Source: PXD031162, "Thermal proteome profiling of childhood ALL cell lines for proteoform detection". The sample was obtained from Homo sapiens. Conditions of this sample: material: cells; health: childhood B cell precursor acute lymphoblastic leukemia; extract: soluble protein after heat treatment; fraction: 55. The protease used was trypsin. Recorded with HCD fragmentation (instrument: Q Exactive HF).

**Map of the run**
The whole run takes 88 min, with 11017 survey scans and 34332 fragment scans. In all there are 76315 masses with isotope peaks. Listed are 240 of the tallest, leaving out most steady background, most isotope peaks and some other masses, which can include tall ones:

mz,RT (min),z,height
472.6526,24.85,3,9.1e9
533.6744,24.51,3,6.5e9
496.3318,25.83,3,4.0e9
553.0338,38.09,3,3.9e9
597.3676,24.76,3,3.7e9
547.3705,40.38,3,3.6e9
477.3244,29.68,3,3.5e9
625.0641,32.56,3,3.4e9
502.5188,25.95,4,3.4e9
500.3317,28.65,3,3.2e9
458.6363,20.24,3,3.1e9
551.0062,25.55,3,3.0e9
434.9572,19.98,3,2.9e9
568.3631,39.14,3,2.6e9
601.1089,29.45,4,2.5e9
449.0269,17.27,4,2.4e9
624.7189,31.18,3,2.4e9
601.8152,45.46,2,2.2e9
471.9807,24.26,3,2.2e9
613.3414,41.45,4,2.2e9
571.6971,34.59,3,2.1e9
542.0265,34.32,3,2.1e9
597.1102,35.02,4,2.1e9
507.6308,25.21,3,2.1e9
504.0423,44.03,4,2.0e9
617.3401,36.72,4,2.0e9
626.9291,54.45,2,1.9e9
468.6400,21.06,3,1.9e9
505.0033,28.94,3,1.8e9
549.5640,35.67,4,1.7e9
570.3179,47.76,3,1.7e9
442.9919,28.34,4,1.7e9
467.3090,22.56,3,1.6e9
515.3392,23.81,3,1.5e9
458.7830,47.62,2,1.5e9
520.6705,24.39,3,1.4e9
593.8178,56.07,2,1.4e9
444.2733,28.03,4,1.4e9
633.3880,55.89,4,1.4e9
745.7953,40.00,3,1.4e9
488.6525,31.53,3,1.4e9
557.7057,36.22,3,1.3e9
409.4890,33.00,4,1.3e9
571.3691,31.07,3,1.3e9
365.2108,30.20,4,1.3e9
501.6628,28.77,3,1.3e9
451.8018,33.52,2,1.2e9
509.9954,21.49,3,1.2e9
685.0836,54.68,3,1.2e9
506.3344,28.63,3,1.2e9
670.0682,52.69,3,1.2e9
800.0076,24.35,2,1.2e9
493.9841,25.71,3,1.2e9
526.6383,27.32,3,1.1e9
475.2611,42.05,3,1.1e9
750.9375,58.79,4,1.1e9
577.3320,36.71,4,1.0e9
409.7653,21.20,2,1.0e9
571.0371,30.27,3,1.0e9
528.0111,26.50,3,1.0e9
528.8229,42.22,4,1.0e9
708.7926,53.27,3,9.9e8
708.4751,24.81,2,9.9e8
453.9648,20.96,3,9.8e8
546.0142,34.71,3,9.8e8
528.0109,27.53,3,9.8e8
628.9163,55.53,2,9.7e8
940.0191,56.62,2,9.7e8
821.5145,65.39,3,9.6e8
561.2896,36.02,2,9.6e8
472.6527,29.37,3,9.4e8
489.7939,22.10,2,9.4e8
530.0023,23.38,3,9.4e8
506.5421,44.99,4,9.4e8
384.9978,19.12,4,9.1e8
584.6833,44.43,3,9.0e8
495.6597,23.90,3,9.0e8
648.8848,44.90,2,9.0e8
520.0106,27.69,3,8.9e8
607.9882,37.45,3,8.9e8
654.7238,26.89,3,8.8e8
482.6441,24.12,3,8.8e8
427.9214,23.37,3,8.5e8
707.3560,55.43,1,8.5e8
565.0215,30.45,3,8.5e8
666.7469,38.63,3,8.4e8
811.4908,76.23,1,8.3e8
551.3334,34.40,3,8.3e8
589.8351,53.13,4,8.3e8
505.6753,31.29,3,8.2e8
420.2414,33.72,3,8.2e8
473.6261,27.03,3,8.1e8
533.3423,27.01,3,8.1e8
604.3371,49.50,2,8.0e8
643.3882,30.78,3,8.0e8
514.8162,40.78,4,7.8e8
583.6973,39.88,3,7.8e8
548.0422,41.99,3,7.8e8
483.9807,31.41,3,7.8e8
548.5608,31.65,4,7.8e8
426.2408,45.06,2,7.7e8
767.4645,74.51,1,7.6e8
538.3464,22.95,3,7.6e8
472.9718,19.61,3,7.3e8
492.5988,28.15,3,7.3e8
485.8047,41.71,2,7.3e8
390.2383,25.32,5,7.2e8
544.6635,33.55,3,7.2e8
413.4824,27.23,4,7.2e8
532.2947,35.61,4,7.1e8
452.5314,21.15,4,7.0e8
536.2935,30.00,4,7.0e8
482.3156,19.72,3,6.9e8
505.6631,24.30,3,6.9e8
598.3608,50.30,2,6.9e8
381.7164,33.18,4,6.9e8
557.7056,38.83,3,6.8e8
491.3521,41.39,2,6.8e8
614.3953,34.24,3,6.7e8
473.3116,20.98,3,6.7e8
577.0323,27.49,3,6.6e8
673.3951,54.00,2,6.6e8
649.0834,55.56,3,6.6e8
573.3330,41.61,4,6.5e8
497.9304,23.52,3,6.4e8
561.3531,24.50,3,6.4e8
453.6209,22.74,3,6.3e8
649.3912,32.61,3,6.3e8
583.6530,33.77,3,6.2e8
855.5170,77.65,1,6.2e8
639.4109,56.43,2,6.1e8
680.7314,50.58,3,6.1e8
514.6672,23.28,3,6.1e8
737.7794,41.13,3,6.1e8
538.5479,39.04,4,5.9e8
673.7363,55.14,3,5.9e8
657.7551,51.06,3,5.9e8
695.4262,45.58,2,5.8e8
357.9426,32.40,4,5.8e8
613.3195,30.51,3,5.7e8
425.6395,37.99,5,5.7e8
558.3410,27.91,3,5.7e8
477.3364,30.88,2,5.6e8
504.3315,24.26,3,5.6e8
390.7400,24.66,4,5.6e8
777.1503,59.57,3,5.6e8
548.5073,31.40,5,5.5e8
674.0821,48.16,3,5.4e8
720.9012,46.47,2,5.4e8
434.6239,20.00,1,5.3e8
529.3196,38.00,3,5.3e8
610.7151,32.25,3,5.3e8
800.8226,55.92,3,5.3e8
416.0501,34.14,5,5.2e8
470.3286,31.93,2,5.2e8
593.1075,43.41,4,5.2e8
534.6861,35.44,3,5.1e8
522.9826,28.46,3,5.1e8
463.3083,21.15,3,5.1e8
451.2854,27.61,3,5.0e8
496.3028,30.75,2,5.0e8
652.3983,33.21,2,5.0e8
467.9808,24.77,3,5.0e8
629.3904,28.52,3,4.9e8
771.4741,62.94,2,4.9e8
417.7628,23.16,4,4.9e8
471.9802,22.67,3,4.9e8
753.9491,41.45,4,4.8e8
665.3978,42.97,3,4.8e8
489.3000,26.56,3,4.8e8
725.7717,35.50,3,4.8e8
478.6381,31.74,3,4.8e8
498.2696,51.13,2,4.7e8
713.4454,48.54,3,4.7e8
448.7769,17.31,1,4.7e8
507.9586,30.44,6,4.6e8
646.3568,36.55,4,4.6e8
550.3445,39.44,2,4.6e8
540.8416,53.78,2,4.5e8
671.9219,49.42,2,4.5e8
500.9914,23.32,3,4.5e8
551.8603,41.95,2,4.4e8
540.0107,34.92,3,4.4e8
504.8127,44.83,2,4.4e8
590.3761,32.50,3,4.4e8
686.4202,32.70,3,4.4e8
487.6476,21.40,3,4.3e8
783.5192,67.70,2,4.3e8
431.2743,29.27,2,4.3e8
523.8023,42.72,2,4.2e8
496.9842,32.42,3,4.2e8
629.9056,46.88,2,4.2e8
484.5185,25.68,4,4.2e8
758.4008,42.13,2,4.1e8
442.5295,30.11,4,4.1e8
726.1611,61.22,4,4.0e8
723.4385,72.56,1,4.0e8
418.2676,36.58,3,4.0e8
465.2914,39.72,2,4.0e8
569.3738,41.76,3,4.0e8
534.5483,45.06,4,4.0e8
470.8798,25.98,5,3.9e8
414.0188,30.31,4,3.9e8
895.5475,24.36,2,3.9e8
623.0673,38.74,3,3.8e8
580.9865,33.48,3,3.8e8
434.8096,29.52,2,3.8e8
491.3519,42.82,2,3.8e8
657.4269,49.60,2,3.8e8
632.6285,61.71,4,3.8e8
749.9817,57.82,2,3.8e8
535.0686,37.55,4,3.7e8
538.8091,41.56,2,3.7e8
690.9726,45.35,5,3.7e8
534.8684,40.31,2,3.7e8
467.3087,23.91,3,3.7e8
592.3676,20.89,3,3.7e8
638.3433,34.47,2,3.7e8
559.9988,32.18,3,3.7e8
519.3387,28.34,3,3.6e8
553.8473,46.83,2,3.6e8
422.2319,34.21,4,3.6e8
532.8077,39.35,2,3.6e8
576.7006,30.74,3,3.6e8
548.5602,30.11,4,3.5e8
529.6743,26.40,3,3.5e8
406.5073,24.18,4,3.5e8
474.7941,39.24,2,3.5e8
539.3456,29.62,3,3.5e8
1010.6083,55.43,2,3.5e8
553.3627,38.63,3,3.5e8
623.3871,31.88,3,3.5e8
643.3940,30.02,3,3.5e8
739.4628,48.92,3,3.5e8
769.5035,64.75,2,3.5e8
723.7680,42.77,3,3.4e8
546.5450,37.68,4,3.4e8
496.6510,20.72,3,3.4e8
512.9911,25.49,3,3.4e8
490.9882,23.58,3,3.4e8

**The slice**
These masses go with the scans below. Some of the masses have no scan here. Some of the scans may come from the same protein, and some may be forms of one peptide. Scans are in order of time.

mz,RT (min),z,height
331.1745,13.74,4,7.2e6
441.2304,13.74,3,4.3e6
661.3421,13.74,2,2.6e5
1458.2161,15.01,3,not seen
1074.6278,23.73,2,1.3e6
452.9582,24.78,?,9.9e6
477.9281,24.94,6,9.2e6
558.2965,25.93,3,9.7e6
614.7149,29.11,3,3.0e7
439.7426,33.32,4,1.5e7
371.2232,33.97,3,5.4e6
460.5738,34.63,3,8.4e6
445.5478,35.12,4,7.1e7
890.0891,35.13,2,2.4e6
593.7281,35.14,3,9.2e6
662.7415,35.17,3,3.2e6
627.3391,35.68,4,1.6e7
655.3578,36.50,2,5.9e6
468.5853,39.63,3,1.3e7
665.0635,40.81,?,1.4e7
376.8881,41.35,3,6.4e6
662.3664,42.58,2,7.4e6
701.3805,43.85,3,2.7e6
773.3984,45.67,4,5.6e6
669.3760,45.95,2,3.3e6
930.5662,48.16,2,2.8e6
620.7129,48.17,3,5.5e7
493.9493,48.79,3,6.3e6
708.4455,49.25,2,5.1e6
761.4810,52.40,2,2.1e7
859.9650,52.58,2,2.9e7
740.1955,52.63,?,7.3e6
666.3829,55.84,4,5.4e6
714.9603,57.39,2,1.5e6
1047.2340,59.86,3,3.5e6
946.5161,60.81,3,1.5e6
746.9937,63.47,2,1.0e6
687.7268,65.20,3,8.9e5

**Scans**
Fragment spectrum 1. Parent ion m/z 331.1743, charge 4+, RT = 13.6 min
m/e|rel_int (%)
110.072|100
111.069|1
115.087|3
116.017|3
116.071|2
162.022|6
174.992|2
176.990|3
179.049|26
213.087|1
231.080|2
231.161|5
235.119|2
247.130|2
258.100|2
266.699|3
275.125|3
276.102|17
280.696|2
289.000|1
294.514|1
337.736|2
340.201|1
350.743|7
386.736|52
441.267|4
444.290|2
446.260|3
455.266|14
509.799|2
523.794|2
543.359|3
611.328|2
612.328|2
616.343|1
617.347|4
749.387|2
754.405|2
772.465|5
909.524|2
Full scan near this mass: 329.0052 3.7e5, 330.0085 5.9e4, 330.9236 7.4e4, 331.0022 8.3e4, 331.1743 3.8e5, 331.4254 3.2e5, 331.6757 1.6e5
Marked peaks: 179.049 = y1+ +C[Carbamidomethyl]; 276.102 = y2+ +P; 231.161 = b1++ +[TMTpro]-R; 280.696 = b2++ +V; 772.465 = b4+ +PD; 386.736 = b4++; 909.524 = b5+ +H; 455.266 = b5++; 523.794 = b6++ +H; 543.359 = b2-NH3+; 446.260 = b5-H2O++; 213.087 = internal PD; 235.119 = internal HP; 247.130 = internal HH-CO; 275.125 = internal HH; 110.072 = Imm-H
Interpretation: [TMTpro]-RVPDHHPC[Carbamidomethyl], 99%

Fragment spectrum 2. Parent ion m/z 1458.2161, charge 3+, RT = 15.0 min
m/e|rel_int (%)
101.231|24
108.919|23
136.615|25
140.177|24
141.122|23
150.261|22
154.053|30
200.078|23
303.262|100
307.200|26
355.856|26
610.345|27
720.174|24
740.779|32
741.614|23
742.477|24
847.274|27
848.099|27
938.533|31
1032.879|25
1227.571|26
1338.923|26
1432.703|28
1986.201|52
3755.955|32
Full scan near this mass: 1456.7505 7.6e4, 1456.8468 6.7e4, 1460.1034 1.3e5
Marked peaks: -
Interpretation: unidentified

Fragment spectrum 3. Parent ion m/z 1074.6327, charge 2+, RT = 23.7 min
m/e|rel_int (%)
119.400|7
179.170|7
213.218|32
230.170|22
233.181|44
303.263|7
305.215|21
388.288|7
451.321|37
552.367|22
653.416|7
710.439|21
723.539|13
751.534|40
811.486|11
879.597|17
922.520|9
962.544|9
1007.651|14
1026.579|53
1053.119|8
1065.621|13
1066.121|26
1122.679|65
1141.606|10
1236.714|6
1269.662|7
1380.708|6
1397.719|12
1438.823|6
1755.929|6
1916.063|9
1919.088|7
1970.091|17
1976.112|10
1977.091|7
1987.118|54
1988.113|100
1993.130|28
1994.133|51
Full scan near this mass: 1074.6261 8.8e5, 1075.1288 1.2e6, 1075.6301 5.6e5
Marked peaks: -
Interpretation: no confident match

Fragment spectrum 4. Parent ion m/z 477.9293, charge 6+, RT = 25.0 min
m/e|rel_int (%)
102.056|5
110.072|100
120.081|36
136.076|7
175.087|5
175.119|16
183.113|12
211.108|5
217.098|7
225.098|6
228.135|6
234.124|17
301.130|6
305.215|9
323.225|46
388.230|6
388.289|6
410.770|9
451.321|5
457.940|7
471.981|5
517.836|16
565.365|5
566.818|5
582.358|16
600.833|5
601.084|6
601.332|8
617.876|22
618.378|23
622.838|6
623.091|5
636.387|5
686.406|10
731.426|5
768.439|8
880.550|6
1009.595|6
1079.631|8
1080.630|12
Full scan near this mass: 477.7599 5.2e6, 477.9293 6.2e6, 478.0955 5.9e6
Marked peaks: 175.119 = y1+ +R; 388.230 = y3+ +NV; 410.770 = y4++ +K[TMTpro]; 517.836 = y6++ +TI; 582.358 = y7++ +E; 617.876 = y8++ +A; 686.406 = y9++ +H; 457.940 = y9+++; 225.098 = internal SH; 301.130 = internal YH; 102.056 = Imm-E; 110.072 = Imm-H; 120.081 = Imm-F; 136.076 = Imm-Y; 305.215 = intact tag; 618.378 = y8++ iso1
Interpretation: [TMTpro]-LNFSHGTHEYHAETIK[TMTpro]NVR at M+1, 80%

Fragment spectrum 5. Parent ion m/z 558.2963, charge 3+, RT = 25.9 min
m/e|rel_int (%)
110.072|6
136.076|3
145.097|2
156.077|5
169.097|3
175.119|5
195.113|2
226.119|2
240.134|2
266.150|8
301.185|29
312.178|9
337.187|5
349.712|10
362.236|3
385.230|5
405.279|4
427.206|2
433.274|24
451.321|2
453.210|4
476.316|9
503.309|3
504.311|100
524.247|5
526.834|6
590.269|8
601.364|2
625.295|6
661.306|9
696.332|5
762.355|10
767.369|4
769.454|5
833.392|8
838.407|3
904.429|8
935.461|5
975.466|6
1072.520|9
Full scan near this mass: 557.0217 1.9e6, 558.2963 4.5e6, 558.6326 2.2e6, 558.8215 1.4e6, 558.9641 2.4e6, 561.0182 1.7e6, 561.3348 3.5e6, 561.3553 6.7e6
Marked peaks: 156.077 = y1+ +H; 312.178 = y2+ +R; 427.206 = y3+ +D; 590.269 = y4+ +Y; 661.306 = y5+ +A; 762.355 = y6+ +T; 833.392 = y7+ +A; 904.429 = y8+ +A; 975.466 = y9+ +A; 1072.520 = y10+ +P; 362.236 = b1+ +[TMTpro]-G; 433.274 = b2+ +A; 504.311 = b3+ +A; 601.364 = b4+ +P; 769.454 = b6+ +PA; 405.279 = a2+; 476.316 = a3+; 169.097 = internal AP; 195.113 = internal PP; 240.134 = internal AAP; 266.150 = internal APP; 337.187 = internal AAPP; 110.072 = Imm-H; 136.076 = Imm-Y
Interpretation: [TMTpro]-GAAPPAAATAYDRH, 99%

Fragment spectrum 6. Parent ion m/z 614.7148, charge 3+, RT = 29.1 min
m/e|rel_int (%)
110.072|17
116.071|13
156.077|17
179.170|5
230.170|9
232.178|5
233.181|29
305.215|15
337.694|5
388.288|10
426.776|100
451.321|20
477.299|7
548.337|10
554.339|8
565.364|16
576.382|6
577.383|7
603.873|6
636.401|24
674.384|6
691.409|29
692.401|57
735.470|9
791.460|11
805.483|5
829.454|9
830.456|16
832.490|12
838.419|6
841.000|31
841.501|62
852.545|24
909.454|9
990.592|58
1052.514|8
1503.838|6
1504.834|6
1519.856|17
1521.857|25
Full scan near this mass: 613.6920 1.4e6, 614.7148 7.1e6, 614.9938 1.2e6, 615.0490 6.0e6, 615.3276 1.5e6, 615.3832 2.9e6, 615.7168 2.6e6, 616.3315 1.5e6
Marked peaks: 451.321 = y1+ +K[TMTpro]; 565.364 = y2+ +N; 636.401 = y3+ +A; 735.470 = y4+ +V; 990.592 = y7+ +PGT; 852.545 = b2+ +[TMTpro]-K[TMTpro]D; 426.776 = b2++; 554.339 = b5++ +PGT; 603.873 = b6++ +V; 548.337 = y2-NH3+; 305.215 = intact tag
Interpretation: [TMTpro]-K[TMTpro]DPGTVANK[TMTpro], 99%

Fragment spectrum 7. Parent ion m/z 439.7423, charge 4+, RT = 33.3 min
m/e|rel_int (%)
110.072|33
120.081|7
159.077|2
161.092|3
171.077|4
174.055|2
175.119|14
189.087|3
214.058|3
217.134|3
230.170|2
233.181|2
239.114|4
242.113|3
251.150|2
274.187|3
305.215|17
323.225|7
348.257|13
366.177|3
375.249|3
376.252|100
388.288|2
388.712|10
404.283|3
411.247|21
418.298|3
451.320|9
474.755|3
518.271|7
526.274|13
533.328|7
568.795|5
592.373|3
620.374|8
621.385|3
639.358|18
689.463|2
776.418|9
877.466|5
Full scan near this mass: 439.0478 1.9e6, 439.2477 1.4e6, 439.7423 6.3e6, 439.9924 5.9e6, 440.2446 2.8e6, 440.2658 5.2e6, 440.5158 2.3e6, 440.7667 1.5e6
Marked peaks: 175.119 = y1+ +R; 274.187 = y2+ +V; 411.247 = y3+ +H; 526.274 = y4+ +D; 639.358 = y5+ +L; 776.418 = y6+ +H; 388.712 = y6++; 877.466 = y7+ +T; 474.755 = y8++ +A; 518.271 = y9++ +S; 568.795 = y10++ +T; 376.252 = b1+ +[TMTpro]-A; 620.374 = b3+ +PF; 348.257 = a1+; 592.373 = a3+; 159.077 = internal SA; 161.092 = internal TS-CO; 171.077 = internal TS-H2O; 189.087 = internal TS; 239.114 = internal TH; 251.150 = internal HL; 366.177 = internal HLD; 110.072 = Imm-H; 120.081 = Imm-F; 305.215 = intact tag
Interpretation: [TMTpro]-APFTSATHLDHVR, 99%

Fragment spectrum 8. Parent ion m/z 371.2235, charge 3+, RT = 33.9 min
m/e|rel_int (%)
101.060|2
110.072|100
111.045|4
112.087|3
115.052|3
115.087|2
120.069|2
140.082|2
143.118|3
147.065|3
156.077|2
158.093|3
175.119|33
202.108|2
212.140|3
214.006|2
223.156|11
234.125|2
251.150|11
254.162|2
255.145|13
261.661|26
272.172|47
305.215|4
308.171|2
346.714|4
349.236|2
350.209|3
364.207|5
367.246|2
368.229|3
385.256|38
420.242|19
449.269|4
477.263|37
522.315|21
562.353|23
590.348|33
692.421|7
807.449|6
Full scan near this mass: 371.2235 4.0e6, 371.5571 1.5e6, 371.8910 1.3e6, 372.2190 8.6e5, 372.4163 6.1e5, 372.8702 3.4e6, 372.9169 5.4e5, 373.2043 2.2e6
Marked peaks: 175.119 = y1+ +R; 272.172 = y2+ +P; 385.256 = y3+ +L; 522.315 = y4+ +H; 261.661 = y4++; 692.421 = y6+ +GL; 346.714 = y6++; 420.242 = b1+ +[TMTpro]-N[Deamidated]; 477.263 = b2+ +G; 590.348 = b3+ +L; 364.207 = b4++ +H; 158.093 = y1-NH3+; 254.162 = y2-H2O+; 255.145 = y2-NH3+; 367.246 = y3-H2O+; 368.229 = y3-NH3+; 449.269 = a2+; 562.353 = a3+; 223.156 = internal LH-CO; 251.150 = internal LH; 308.171 = internal GLH; 110.072 = Imm-H; 112.087 = Imm-R-NH3; 305.215 = intact tag
Interpretation: [TMTpro]-N[Deamidated]GLHLPR, 99%

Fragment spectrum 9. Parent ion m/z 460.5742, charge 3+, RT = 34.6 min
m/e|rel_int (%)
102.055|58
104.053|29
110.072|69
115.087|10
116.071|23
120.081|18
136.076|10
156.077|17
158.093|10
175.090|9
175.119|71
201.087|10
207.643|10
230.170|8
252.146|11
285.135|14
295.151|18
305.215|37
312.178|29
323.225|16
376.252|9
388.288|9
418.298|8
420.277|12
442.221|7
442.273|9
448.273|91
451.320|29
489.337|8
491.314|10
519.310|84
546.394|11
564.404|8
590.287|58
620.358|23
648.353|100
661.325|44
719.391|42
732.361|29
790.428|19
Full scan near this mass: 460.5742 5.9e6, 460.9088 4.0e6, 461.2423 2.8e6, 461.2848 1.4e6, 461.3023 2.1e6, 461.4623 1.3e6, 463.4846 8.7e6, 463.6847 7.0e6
Marked peaks: 175.119 = y1+ +R; 312.178 = y2+ +H; 590.287 = y4+ +MF; 661.325 = y5+ +A; 732.361 = y6+ +A; 448.273 = b1+ +[TMTpro]-E[Methyl]; 519.310 = b2+ +A; 648.353 = b3+ +E; 719.391 = b4+ +A; 790.428 = b5+ +A; 158.093 = y1-NH3+; 295.151 = y2-NH3+; 442.221 = y3-NH3+; 420.277 = a1+; 491.314 = a2+; 620.358 = a3+; 201.087 = internal AE; 285.135 = internal FH; 102.055 = Imm-E; 104.053 = Imm-M; 110.072 = Imm-H; 120.081 = Imm-F; 305.215 = intact tag
Interpretation: [TMTpro]-E[Methyl]AEAAMFHR, 90%

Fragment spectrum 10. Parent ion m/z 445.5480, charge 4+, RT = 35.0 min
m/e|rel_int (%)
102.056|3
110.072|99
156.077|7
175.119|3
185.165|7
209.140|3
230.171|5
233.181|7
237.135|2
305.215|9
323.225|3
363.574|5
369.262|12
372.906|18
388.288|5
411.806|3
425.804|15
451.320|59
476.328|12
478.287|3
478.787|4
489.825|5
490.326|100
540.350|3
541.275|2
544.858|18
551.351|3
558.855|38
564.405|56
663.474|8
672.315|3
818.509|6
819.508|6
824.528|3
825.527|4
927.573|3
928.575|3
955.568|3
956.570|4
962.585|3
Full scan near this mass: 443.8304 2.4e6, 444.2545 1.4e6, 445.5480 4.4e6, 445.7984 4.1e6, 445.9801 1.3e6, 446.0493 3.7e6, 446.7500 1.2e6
Marked peaks: 451.320 = y1+ +K[TMTpro]; 564.405 = y2+ +I; 663.474 = y3+ +V; 369.262 = b1++ +[TMTpro]-K[TMTpro]; 425.804 = b2++ +L; 490.326 = b3++ +E; 558.855 = b4++ +H; 372.906 = b4+++; 209.140 = internal HV-CO; 237.135 = internal HV; 102.056 = Imm-E; 110.072 = Imm-H; 305.215 = intact tag
Interpretation: [TMTpro]-K[TMTpro]LEHVIK[TMTpro], 99%

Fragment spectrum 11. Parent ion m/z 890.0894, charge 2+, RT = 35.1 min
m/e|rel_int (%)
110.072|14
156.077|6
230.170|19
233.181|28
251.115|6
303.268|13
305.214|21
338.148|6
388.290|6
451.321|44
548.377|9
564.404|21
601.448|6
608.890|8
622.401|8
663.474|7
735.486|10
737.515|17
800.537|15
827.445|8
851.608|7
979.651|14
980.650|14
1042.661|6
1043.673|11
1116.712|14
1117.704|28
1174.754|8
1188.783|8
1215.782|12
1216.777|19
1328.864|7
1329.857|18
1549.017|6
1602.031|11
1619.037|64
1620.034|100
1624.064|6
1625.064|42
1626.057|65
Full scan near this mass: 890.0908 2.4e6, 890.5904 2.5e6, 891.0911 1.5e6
Same neutral mass as scan 10, at another charge and at about the same time. Shared peaks include that scan's y1+, y2+ and y3+.
Marked peaks: 451.321 = y1+ +K[TMTpro]; 564.404 = y2+ +I; 663.474 = y3+ +V; 800.537 = y4+ +H; 1042.661 = y6+ +LE; 737.515 = b1+ +[TMTpro]-K[TMTpro]; 979.651 = b3+ +LE; 1116.712 = b4+ +H; 1215.782 = b5+ +V; 1328.864 = b6+ +I; 110.072 = Imm-H; 305.214 = intact tag; 980.650 = b3+ iso1
Interpretation: [TMTpro]-K[TMTpro]LEHVIK[TMTpro], 99%

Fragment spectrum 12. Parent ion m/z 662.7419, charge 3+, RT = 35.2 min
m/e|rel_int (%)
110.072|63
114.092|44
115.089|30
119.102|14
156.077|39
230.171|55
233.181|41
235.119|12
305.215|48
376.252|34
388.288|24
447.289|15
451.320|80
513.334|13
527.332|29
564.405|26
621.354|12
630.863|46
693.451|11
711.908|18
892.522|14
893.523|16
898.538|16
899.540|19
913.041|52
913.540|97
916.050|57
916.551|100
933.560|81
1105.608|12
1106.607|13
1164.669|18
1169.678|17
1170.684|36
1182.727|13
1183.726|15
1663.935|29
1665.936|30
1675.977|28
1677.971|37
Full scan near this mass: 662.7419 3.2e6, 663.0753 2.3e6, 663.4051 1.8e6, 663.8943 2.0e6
Marked peaks: 451.320 = y1+ +K[TMTpro]; 564.405 = y2+ +I; 693.451 = y3+ +E; 933.560 = y5+ +PE[Methyl]; 376.252 = b1+ +[TMTpro]-A; 447.289 = b2+ +A; 621.354 = b4+ +SS; 527.332 = b5++ +K[TMTpro]; 711.908 = b8++ +PE[Methyl]E; 305.215 = intact tag
Interpretation: [TMTpro]-AASSK[TMTpro]PE[Methyl]EIK[TMTpro], 85%

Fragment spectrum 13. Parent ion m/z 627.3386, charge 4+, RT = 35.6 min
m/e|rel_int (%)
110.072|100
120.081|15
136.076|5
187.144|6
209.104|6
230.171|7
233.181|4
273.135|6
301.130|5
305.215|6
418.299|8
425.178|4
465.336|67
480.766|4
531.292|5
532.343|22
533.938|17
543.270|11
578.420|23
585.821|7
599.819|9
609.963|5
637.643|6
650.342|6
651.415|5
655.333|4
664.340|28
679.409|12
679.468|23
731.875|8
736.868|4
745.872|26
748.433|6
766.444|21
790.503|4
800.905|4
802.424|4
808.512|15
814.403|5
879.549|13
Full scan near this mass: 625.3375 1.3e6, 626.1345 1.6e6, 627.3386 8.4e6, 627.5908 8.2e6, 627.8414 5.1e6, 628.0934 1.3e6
Marked peaks: -
Interpretation: no peptide assigned

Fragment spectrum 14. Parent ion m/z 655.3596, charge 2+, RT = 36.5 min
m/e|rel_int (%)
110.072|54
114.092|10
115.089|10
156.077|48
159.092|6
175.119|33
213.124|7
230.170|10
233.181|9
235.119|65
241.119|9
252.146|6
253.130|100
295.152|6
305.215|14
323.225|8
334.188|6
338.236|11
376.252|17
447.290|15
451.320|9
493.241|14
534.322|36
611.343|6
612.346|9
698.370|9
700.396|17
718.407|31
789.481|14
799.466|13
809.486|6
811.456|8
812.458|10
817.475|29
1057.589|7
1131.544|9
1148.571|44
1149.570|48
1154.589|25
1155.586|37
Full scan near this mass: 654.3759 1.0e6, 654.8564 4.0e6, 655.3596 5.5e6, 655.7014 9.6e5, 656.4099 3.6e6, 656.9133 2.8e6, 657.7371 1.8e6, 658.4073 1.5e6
Marked peaks: 175.119 = y1+ +R; 611.343 = y4+ +IWH; 698.370 = b3+ +[TMTpro]-TYE; 811.456 = b4+ +I; 295.152 = y2-NH3+; 110.072 = Imm-H; 159.092 = Imm-W; 305.215 = intact tag; 612.346 = y4+ iso1; 812.458 = b4+ iso1
Interpretation: [TMTpro]-TYEIWHR at M+1, 40%

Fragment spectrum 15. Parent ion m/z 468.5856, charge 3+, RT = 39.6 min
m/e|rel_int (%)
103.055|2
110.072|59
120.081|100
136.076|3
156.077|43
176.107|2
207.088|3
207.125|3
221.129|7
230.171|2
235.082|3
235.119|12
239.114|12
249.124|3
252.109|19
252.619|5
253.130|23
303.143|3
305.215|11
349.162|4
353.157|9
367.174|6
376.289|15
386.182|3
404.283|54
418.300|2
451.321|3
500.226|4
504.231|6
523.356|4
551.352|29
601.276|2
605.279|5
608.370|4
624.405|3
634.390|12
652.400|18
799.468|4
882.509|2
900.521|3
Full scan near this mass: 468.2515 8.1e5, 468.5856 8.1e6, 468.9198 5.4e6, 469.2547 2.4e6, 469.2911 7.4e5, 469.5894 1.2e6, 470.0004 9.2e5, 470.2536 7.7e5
Marked peaks: 156.077 = y1+ +H; 253.130 = y2+ +P; 367.174 = y3+ +N; 504.231 = y4+ +H; 252.619 = y4++; 605.279 = y5+ +T; 303.143 = y5++; 404.283 = b1+ +[TMTpro]-V; 551.352 = b2+ +F; 652.400 = b3+ +T; 799.468 = b4+ +F; 900.521 = b5+ +T; 235.119 = y2-H2O+; 349.162 = y3-H2O+; 634.390 = b3-H2O+; 882.509 = b5-H2O+; 376.289 = a1+; 523.356 = a2+; 624.405 = a3+; 221.129 = internal FT-CO; 239.114 = internal TH; 249.124 = internal FT; 252.109 = internal HN; 353.157 = internal THN; 386.182 = internal FTH; 500.226 = internal FTHN; 110.072 = Imm-H; 120.081 = Imm-F; 305.215 = intact tag
Interpretation: [TMTpro]-VFTFTHNPH, 99%

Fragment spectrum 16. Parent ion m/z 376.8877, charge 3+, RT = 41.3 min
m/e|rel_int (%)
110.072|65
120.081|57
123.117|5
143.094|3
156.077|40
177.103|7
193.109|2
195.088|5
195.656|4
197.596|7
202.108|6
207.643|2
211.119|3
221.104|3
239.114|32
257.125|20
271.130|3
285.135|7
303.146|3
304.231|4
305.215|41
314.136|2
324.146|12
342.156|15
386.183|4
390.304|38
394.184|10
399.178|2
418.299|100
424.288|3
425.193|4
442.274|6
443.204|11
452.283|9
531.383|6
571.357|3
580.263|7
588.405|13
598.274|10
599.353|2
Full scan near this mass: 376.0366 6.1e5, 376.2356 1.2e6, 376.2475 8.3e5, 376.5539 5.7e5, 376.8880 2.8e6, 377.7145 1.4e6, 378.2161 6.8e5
Marked peaks: 156.077 = y1+ +H; 257.125 = y2+ +T; 394.184 = y3+ +H; 197.596 = y3++; 271.130 = y4++ +F; 598.274 = y5+ +G; 418.299 = b1+ +[TMTpro]-L; 531.383 = b2+ +L; 588.405 = b3+ +G; 239.114 = y2-H2O+; 580.263 = y5-H2O+; 390.304 = a1+; 285.135 = internal FH; 342.156 = internal GFH; 386.183 = internal FHT; 443.204 = internal GFHT; 110.072 = Imm-H; 120.081 = Imm-F; 305.215 = intact tag
Interpretation: [TMTpro]-LLGFHTH, 99%

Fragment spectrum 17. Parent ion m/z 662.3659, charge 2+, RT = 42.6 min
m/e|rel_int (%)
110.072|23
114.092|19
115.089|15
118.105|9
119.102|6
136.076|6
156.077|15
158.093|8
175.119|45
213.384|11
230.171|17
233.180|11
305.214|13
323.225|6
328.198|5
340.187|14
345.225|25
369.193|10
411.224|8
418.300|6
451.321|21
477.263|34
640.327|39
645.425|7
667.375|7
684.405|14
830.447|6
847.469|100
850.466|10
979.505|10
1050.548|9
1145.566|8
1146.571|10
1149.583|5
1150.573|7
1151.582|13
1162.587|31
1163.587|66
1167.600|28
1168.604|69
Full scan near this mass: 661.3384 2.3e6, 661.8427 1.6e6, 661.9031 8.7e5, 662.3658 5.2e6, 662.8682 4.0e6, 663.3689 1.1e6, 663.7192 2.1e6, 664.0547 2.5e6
Marked peaks: 175.119 = y1+ +R; 345.225 = y3+ +AV; 684.405 = y6+ +PLE; 847.469 = y7+ +Y; 477.263 = b2+ +[TMTpro]-GD; 640.327 = b3+ +Y; 850.466 = b5+ +PL; 979.505 = b6+ +E; 1050.548 = b7+ +A; 158.093 = y1-NH3+; 328.198 = y3-NH3+; 667.375 = y6-NH3+; 830.447 = y7-NH3+; 340.187 = internal PLE; 411.224 = internal PLEA; 136.076 = Imm-Y; 305.214 = intact tag
Interpretation: [TMTpro]-GDYPLEAVR, 99%

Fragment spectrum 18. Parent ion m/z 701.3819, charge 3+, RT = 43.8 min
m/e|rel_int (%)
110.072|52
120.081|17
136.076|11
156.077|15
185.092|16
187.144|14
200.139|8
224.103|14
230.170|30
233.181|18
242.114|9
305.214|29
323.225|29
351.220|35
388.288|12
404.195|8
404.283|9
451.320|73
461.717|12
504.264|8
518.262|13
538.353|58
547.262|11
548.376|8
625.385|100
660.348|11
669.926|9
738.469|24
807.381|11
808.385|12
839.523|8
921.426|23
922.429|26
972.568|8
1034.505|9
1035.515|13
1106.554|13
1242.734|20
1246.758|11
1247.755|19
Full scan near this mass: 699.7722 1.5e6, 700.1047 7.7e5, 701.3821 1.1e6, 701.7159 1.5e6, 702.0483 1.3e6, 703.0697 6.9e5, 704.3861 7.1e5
Marked peaks: 451.320 = y1+ +K[TMTpro]; 538.353 = y2+ +S; 625.385 = y3+ +S; 738.469 = y4+ +L; 839.523 = y5+ +T; 547.262 = b4+; 660.348 = b5+ +L; 807.381 = b6+ +M[Oxidation]; 404.195 = b6++; 921.426 = b7+ +N; 1034.505 = b8+ +I; 120.081 = Imm-F; 305.214 = intact tag; 922.429 = b7+ iso1
Interpretation: FRQDLM[Oxidation]NIAGTTLSSK[TMTpro], 99%

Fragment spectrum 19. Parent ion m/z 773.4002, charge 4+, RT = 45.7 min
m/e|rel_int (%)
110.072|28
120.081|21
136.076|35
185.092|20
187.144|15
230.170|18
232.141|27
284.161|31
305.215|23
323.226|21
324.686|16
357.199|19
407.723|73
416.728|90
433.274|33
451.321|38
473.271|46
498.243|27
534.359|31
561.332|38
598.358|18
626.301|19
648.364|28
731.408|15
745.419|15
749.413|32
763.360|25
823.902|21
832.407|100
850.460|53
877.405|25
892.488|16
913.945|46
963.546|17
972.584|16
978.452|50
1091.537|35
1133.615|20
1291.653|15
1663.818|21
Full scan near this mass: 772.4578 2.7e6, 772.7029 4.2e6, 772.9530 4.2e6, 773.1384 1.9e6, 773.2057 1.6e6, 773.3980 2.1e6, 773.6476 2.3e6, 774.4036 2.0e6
Marked peaks: 232.141 = y2+ +GR; 498.243 = y4+ +HE; 626.301 = y5+ +Q; 763.360 = y6+ +H; 877.405 = y7+ +N; 978.452 = y8+ +T; 1091.537 = y9+ +L; 1291.653 = y11+ +SL; 1663.818 = y15+; 832.407 = y15++; 913.945 = y16++ +Y; 433.274 = b1+ +[TMTpro]-Q; 561.332 = b2+ +Q; 648.364 = b3+ +S; 749.413 = b4+ +T; 850.460 = b5+ +T; 963.546 = b6+ +L; 823.902 = y15-NH3++; 731.408 = b4-H2O+; 1133.615 = b8-H2O+; 185.092 = internal PS; 110.072 = Imm-H; 136.076 = Imm-Y; 305.215 = intact tag
Interpretation: [TMTpro]-QQSTTLSTLYPSTSSLLTNHQHEGR, 99%

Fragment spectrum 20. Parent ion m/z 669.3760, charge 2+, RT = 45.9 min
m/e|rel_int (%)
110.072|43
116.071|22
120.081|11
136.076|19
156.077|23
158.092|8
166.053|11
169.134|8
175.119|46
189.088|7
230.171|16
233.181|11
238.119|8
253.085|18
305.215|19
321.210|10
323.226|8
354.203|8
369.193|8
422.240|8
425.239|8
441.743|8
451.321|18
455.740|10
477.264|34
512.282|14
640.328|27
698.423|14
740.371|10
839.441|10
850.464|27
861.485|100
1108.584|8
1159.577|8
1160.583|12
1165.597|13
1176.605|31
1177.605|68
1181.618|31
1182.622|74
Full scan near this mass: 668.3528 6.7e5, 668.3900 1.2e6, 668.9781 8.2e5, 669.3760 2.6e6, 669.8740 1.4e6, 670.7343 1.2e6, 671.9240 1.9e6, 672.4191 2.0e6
Relative to scan 17, the neutral mass is about 14.02 Da heavier. Shared peaks include scan 17's b2+, b3+, b5+ and y1+. Moved by the same mass: scan 17's y6+ to 698.423, y7+ to 861.485.
Marked peaks: 175.119 = y1+ +R; 698.423 = y6+; 861.485 = y7+ +Y; 477.264 = b2+ +[TMTpro]-GD; 640.328 = b3+ +Y; 850.464 = b5+ +PL; 158.092 = y1-NH3+; 422.240 = y7-H2O++; 354.203 = internal PLE[Methyl]; 425.239 = internal PLE[Methyl]A; 136.076 = Imm-Y; 305.215 = intact tag
Interpretation: [TMTpro]-GDYPLE[Methyl]AVR, 85%

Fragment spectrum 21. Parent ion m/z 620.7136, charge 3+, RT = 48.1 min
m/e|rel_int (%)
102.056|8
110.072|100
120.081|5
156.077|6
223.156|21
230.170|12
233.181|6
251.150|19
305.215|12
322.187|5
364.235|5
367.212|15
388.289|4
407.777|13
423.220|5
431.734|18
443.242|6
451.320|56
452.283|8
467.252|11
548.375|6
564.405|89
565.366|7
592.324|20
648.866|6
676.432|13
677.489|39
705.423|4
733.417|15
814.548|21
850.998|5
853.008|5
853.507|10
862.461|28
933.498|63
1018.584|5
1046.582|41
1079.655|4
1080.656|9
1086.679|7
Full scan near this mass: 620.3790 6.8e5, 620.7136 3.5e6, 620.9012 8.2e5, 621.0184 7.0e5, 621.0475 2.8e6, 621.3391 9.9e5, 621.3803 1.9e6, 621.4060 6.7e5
Marked peaks: 451.320 = y1+ +K[TMTpro]; 564.405 = y2+ +I; 677.489 = y3+ +I; 814.548 = y4+ +H; 407.777 = y4++; 452.283 = y9+++; 733.417 = b5+; 862.461 = b6+ +E; 933.498 = b7+ +A; 1046.582 = b8+ +I; 592.324 = b9++ +H; 648.866 = b10++ +I; 705.423 = a5+; 1018.584 = a8+; 223.156 = internal IH-CO; 251.150 = internal IH; 322.187 = internal AIH; 364.235 = internal IHI; 102.056 = Imm-E; 110.072 = Imm-H; 305.215 = intact tag
Interpretation: [TMTpro]-GSGNLEAIHIIK[TMTpro], 99%

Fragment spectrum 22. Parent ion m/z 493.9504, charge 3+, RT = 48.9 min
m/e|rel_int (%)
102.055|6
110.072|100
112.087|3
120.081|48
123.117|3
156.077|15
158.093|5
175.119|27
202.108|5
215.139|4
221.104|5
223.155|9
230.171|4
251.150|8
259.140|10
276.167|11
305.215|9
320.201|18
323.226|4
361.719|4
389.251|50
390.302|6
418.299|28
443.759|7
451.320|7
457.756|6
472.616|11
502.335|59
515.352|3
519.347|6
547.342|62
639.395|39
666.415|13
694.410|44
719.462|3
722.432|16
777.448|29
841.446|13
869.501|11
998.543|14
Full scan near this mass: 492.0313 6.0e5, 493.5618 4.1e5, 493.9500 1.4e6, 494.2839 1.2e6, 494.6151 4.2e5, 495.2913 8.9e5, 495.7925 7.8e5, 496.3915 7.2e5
Marked peaks: 175.119 = y1+ +R; 276.167 = y2+ +T; 389.251 = y3+ +L; 502.335 = y4+ +I; 639.395 = y5+ +H; 320.201 = y5++; 418.299 = b1+ +[TMTpro]-L; 547.342 = b2+ +E; 694.410 = b3+ +F; 841.446 = b4+ +M[Oxidation]; 158.093 = y1-NH3+; 259.140 = y2-NH3+; 722.432 = y6-CH4SO+; 869.501 = y7-CH4SO+; 998.543 = y8-CH4SO+; 777.448 = b4-CH4SO+; 390.302 = a1+; 519.347 = a2+; 666.415 = a3+; 472.616 = prec-CH4SO+++; 215.139 = internal LT; 223.155 = internal HI-CO; 251.150 = internal HI; 102.055 = Imm-E; 110.072 = Imm-H; 112.087 = Imm-R-NH3; 120.081 = Imm-F; 305.215 = intact tag
Interpretation: [TMTpro]-LEFM[Oxidation]HILTR, 99%

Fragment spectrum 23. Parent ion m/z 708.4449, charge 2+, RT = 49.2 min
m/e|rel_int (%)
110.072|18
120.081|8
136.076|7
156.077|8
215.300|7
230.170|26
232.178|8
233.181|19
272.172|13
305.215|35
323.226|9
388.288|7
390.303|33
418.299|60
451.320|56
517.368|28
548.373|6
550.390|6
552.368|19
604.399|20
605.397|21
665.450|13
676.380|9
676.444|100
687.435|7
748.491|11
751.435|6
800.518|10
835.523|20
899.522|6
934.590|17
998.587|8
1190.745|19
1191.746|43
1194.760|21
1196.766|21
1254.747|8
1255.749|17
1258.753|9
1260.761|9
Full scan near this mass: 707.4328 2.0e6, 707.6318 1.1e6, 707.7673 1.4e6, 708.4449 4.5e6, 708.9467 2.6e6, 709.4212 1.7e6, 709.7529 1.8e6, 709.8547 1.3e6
Marked peaks: 451.320 = y1+ +K[TMTpro]; 552.368 = y2+ +T; 665.450 = y3+ +L; 899.522 = y5+ +SM[Oxidation]; 998.587 = y6+ +V; 418.299 = b1+ +[TMTpro]-I; 517.368 = b2+ +V; 604.399 = b3+ +S; 751.435 = b4+ +M[Oxidation]; 748.491 = y4-CH4SO+; 835.523 = y5-CH4SO+; 934.590 = y6-CH4SO+; 687.435 = b4-CH4SO+; 800.518 = b5-CH4SO+; 390.303 = a1+; 676.444 = prec-CH4SO++; 305.215 = intact tag
Interpretation: [TMTpro]-IVSM[Oxidation]LTK[TMTpro], 99%

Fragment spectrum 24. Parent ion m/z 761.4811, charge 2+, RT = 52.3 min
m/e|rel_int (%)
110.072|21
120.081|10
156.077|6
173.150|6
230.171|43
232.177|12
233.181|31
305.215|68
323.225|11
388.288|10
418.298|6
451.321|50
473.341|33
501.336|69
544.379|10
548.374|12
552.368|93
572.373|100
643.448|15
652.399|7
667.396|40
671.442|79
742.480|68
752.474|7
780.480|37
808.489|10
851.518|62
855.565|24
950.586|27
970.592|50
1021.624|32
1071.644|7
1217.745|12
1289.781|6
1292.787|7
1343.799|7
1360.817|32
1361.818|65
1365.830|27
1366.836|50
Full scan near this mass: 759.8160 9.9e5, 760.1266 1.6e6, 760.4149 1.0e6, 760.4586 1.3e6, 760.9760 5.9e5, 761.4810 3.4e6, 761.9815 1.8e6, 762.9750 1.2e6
Marked peaks: 451.321 = y1+ +K[TMTpro]; 552.368 = y2+ +T; 667.396 = y3+ +D; 780.480 = y4+ +L; 851.518 = y5+ +A; 950.586 = y6+ +V; 1021.624 = y7+ +A; 501.336 = b2+ +[TMTpro]-PV; 572.373 = b3+ +A; 671.442 = b4+ +V; 742.480 = b5+ +A; 855.565 = b6+ +L; 970.592 = b7+ +D; 1071.644 = b8+ +T; 473.341 = a2+; 544.379 = a3+; 643.448 = a4+; 752.474 = prec-H2O++; 305.215 = intact tag
Interpretation: [TMTpro]-PVAVALDTK[TMTpro], 99%

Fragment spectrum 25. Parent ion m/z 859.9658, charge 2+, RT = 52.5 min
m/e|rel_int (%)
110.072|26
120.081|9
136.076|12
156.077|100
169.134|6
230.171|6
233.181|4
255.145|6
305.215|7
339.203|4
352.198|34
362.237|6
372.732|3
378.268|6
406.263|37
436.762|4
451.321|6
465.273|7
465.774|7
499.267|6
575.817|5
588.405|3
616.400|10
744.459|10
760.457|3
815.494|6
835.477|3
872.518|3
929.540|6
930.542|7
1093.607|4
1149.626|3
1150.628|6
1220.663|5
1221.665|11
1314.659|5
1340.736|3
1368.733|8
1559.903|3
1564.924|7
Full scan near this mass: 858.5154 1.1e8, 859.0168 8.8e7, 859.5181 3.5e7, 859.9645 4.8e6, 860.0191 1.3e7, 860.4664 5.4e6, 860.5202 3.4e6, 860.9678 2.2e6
Marked peaks: 156.077 = y1+ +H; 255.145 = y2+ +V; 352.198 = y3+ +P; 499.267 = y4+ +F; 406.263 = b1+ +[TMTpro]-T; 616.400 = b3+ +PI; 744.459 = b4+ +Q; 815.494 = b5+ +A; 872.518 = b6+ +G; 929.540 = b7+ +G; 1149.626 = b9+ +YG; 1220.663 = b10+ +A; 378.268 = a1+; 588.405 = a3+; 339.203 = internal PIQ; 110.072 = Imm-H; 120.081 = Imm-F; 136.076 = Imm-Y; 305.215 = intact tag; 930.542 = b7+ iso1
Interpretation: [TMTpro]-TPIQAGGYGAFPVH, 99%

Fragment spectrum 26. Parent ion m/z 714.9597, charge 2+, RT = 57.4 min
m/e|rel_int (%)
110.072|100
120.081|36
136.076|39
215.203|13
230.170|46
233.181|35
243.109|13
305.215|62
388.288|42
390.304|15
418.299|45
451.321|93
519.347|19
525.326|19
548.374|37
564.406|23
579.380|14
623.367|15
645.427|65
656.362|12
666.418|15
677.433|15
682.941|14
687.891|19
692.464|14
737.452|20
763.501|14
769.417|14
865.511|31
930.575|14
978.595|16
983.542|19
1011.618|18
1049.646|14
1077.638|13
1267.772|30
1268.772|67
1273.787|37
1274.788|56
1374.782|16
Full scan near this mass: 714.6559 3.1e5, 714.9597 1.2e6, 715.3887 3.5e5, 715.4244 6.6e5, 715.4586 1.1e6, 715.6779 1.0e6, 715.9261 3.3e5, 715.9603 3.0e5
Marked peaks: 451.321 = y1+ +K[TMTpro]; 564.406 = y2+ +L; 692.464 = y3+ +Q; 763.501 = y4+ +A; 1011.618 = y6+ +TF; 418.299 = b1+ +[TMTpro]-L; 519.347 = b2+ +T; 666.418 = b3+ +F; 737.452 = b4+ +A; 865.511 = b5+ +Q; 978.595 = b6+ +L; 390.304 = a1+; 120.081 = Imm-F; 305.215 = intact tag
Interpretation: [TMTpro]-LTFAQLK[TMTpro], 99%

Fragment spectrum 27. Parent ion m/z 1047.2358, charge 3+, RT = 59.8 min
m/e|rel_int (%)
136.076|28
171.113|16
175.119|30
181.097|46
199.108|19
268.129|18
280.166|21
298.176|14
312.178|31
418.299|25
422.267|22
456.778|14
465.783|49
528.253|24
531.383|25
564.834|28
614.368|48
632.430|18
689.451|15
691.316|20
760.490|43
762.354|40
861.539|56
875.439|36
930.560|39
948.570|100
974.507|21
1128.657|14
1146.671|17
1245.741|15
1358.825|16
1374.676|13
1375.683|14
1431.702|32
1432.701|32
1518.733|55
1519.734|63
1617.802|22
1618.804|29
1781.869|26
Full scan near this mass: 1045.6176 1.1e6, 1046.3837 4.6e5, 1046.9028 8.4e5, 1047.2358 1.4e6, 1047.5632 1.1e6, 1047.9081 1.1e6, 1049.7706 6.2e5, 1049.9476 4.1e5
Marked peaks: 175.119 = y1+ +R; 312.178 = y2+ +H; 528.253 = y4+ +SE; 691.316 = y5+ +Y; 762.354 = y6+ +A; 875.439 = y7+ +I; 974.507 = y8+ +V; 1374.676 = y12+; 1431.702 = y13+ +G; 1518.733 = y14+ +S; 1617.802 = y15+ +V; 418.299 = b1+ +[TMTpro]-L; 531.383 = b2+ +I; 632.430 = b3+ +T; 689.451 = b4+ +G; 760.490 = b5+ +A; 861.539 = b6+ +T; 948.570 = b7+ +S; 1146.671 = b9+ +PT; 1245.741 = b10+ +V; 1358.825 = b11+ +L; 930.560 = b7-H2O+; 1128.657 = b9-H2O+; 171.113 = internal PT-CO; 181.097 = internal PT-H2O; 199.108 = internal PT; 280.166 = internal PTV-H2O; 298.176 = internal PTV; 136.076 = Imm-Y; 1375.683 = y12+ iso1; 1432.701 = y13+ iso1; 1519.734 = y14+ iso1; 1618.804 = y15+ iso1
Interpretation: [TMTpro]-LITGATSPTVLYVSGGNTQVIAYSEHR at M+1, 99%

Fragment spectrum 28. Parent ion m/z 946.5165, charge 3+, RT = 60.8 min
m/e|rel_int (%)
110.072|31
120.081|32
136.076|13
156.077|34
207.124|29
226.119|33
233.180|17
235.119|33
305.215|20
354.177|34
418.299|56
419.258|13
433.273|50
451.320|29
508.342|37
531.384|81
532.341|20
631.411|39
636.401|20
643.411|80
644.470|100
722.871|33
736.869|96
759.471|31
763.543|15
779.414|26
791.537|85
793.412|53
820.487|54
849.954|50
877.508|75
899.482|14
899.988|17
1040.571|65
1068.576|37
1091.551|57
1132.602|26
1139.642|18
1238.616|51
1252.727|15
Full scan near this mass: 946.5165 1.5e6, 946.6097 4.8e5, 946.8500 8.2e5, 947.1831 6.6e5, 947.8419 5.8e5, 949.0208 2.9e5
Marked peaks: 451.320 = y1+ +K[TMTpro]; 508.342 = y2+ +G; 636.401 = y4+ +GA; 820.487 = y6+ +PS; 877.508 = y7+ +G; 1040.571 = y8+ +Y; 1139.642 = y9+ +V; 1252.727 = y10+ +L; 419.258 = b1+ +[TMTpro]-N; 532.341 = b2+ +L; 631.411 = b3+ +V; 759.471 = b4+ +Q; 1091.551 = b7+ +C[Carbamidomethyl]GD; 1238.616 = b8+ +F; 736.869 = b10++ +PH; 793.412 = b11++ +L; 849.954 = b12++ +L; 899.482 = b13++ +V; 207.124 = internal PH-CO; 235.119 = internal PH; 110.072 = Imm-H; 120.081 = Imm-F; 136.076 = Imm-Y; 305.215 = intact tag; 899.988 = b13++ iso1
Interpretation: [TMTpro]-NLVQC[Carbamidomethyl]GDFPHLLVYGPSGAGK[TMTpro], 99%

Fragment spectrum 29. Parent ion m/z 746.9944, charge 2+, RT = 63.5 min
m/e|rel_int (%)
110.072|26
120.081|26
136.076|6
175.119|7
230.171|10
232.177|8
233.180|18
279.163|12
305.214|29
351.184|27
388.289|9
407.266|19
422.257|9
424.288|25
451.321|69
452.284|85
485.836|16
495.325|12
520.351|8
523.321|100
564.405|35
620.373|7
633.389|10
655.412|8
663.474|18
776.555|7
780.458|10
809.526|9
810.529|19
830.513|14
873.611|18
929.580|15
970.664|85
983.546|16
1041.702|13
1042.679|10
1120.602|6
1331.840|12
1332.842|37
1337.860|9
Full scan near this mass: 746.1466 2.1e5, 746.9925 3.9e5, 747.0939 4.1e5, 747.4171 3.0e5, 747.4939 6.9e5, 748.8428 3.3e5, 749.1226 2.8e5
Marked peaks: 451.321 = y1+ +K[TMTpro]; 564.405 = y2+ +I; 663.474 = y3+ +V; 776.555 = y4+ +L; 873.611 = y5+ +P; 970.664 = y6+ +P; 485.836 = y6++; 1041.702 = y7+ +A; 452.284 = b1+ +[TMTpro]-F; 523.321 = b2+ +A; 620.373 = b3+ +P; 830.513 = b5+ +PL; 929.580 = b6+ +V; 424.288 = a1+; 495.325 = a2+; 407.266 = internal PPLV; 520.351 = internal PPLVI; 120.081 = Imm-F; 305.214 = intact tag
Interpretation: [TMTpro]-FAPPLVIK[TMTpro], 99%

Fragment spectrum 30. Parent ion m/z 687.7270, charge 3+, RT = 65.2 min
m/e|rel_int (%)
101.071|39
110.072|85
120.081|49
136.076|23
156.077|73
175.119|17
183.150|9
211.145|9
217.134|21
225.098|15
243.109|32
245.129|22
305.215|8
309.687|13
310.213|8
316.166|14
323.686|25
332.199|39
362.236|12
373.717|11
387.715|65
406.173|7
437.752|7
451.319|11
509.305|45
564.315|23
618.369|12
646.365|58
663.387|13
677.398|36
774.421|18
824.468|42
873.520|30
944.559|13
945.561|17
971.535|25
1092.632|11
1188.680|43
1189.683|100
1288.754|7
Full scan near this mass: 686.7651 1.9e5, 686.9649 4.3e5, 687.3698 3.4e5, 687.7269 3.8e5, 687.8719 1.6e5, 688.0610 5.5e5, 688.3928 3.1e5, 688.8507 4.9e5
Marked peaks: 175.119 = y1+ +R; 564.315 = y4+ +FIE; 663.387 = y5+ +V; 332.199 = y5++; 873.520 = y7+ +PI; 944.559 = y8+ +A; 1188.680 = y10+ +PF; 362.236 = b1+ +[TMTpro]-G; 509.305 = b2+ +F; 646.365 = b3+ +H; 323.686 = b3++; 774.421 = b4+ +Q; 387.715 = b4++; 618.369 = a3+; 183.150 = internal PI-CO; 211.145 = internal PI; 217.134 = internal PF-CO; 245.129 = internal PF; 310.213 = internal PIV; 316.166 = internal PFA; 101.071 = Imm-Q; 110.072 = Imm-H; 120.081 = Imm-F; 305.215 = intact tag
Interpretation: [TMTpro]-GFHQVPFAPIVFIER, 99%

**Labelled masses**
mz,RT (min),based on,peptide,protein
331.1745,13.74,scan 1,[TMTpro]-RVPDHHPC[Carbamidomethyl],CCT2
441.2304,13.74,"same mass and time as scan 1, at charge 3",[TMTpro]-RVPDHHPC[Carbamidomethyl],CCT2
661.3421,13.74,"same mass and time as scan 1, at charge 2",[TMTpro]-RVPDHHPC[Carbamidomethyl],CCT2
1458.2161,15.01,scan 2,unknown,-
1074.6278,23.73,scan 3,unknown,-
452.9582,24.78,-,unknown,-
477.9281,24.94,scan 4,[TMTpro]-LNFSHGTHEYHAETIK[TMTpro]NVR at M+1 (uncertain),"PKM, if the peptide is right"
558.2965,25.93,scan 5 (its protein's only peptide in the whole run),[TMTpro]-GAAPPAAATAYDRH,PAX5 (rests on one peptide)
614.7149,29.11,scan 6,[TMTpro]-K[TMTpro]DPGTVANK[TMTpro],STAM
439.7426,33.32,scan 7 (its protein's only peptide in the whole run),[TMTpro]-APFTSATHLDHVR,ARFGEF2 (rests on one peptide)
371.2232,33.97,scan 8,[TMTpro]-N[Deamidated]GLHLPR,THOP1
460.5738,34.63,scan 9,[TMTpro]-E[Methyl]AEAAMFHR,a variant or close relative of PKM
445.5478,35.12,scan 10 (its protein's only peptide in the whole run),[TMTpro]-K[TMTpro]LEHVIK[TMTpro],CCNT1 (or a close relative) (rests on one peptide)
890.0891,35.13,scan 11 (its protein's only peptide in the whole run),[TMTpro]-K[TMTpro]LEHVIK[TMTpro],CCNT1 (or a close relative) (rests on one peptide)
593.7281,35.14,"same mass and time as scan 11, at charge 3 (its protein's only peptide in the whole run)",[TMTpro]-K[TMTpro]LEHVIK[TMTpro],CCNT1 (or a close relative) (rests on one peptide)
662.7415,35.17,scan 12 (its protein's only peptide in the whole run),[TMTpro]-AASSK[TMTpro]PE[Methyl]EIK[TMTpro],CCNT1 (rests on one peptide)
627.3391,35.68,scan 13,unknown,-
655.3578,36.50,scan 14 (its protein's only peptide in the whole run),[TMTpro]-TYEIWHR at M+1 (only a guess),"CHD4, if the peptide is right (rests on one peptide)"
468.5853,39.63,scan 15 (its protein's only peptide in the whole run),[TMTpro]-VFTFTHNPH,WDR45B (rests on one peptide)
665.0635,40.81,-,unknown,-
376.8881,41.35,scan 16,[TMTpro]-LLGFHTH,THOP1
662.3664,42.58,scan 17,[TMTpro]-GDYPLEAVR,PKM
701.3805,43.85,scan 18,FRQDLM[Oxidation]NIAGTTLSSK[TMTpro],CCT2
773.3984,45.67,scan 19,[TMTpro]-QQSTTLSTLYPSTSSLLTNHQHEGR,STAM
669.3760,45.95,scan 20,[TMTpro]-GDYPLE[Methyl]AVR,PKM
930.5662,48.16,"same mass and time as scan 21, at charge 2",[TMTpro]-GSGNLEAIHIIK[TMTpro],CCT2
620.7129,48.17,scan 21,[TMTpro]-GSGNLEAIHIIK[TMTpro],CCT2
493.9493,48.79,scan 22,[TMTpro]-LEFM[Oxidation]HILTR,CASP3
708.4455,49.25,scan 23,[TMTpro]-IVSM[Oxidation]LTK[TMTpro],CASP3
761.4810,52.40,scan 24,[TMTpro]-PVAVALDTK[TMTpro],PKM
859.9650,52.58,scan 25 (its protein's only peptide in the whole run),[TMTpro]-TPIQAGGYGAFPVH,BRAF (rests on one peptide)
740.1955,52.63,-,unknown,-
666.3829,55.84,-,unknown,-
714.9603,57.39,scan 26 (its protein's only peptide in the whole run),[TMTpro]-LTFAQLK[TMTpro],ACSF2 (rests on one peptide)
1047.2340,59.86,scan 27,[TMTpro]-LITGATSPTVLYVSGGNTQVIAYSEHR at M+1,OSGEP
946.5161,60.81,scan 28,[TMTpro]-NLVQC[Carbamidomethyl]GDFPHLLVYGPSGAGK[TMTpro],RFC3
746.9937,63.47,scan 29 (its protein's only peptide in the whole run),[TMTpro]-FAPPLVIK[TMTpro],OAT (rests on one peptide)
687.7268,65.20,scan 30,[TMTpro]-GFHQVPFAPIVFIER,QARS1

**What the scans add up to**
- Scans 1, 18 and 21: 3 peptides of T-complex protein 1 subunit beta (CCT2, P78371). These scans cover residues 155-170, 192-203 and 528-535 of its 535 residues.
- Scans 6 and 19: 2 peptides of Signal transducing adapter molecule 1 (STAM, Q92783). These scans cover residues 162-170 and 189-213 of its 540 residues.
- Scans 8 and 16: 2 peptides of Thimet oligopeptidase (THOP1, P52888). These scans cover residues 152-158 and 269-275 of its 689 residues.
- Scans 9, 17, 20 and 24: 3 peptides of Pyruvate kinase PKM (PKM, P14618) or of its close relatives. Scan 4 may belong here too.
- Scans 10, 11 and 12: 2 peptides of Cyclin-T1 (CCNT1, O60563). These scans cover residues 100-106 and 472-481 of its 726 residues. 1 of the peptides could also come from a close relative.
- Scans 22 and 23: 2 peptides of Caspase-3 (CASP3, P42574). These scans cover residues 230-238 and 265-271 of its 277 residues.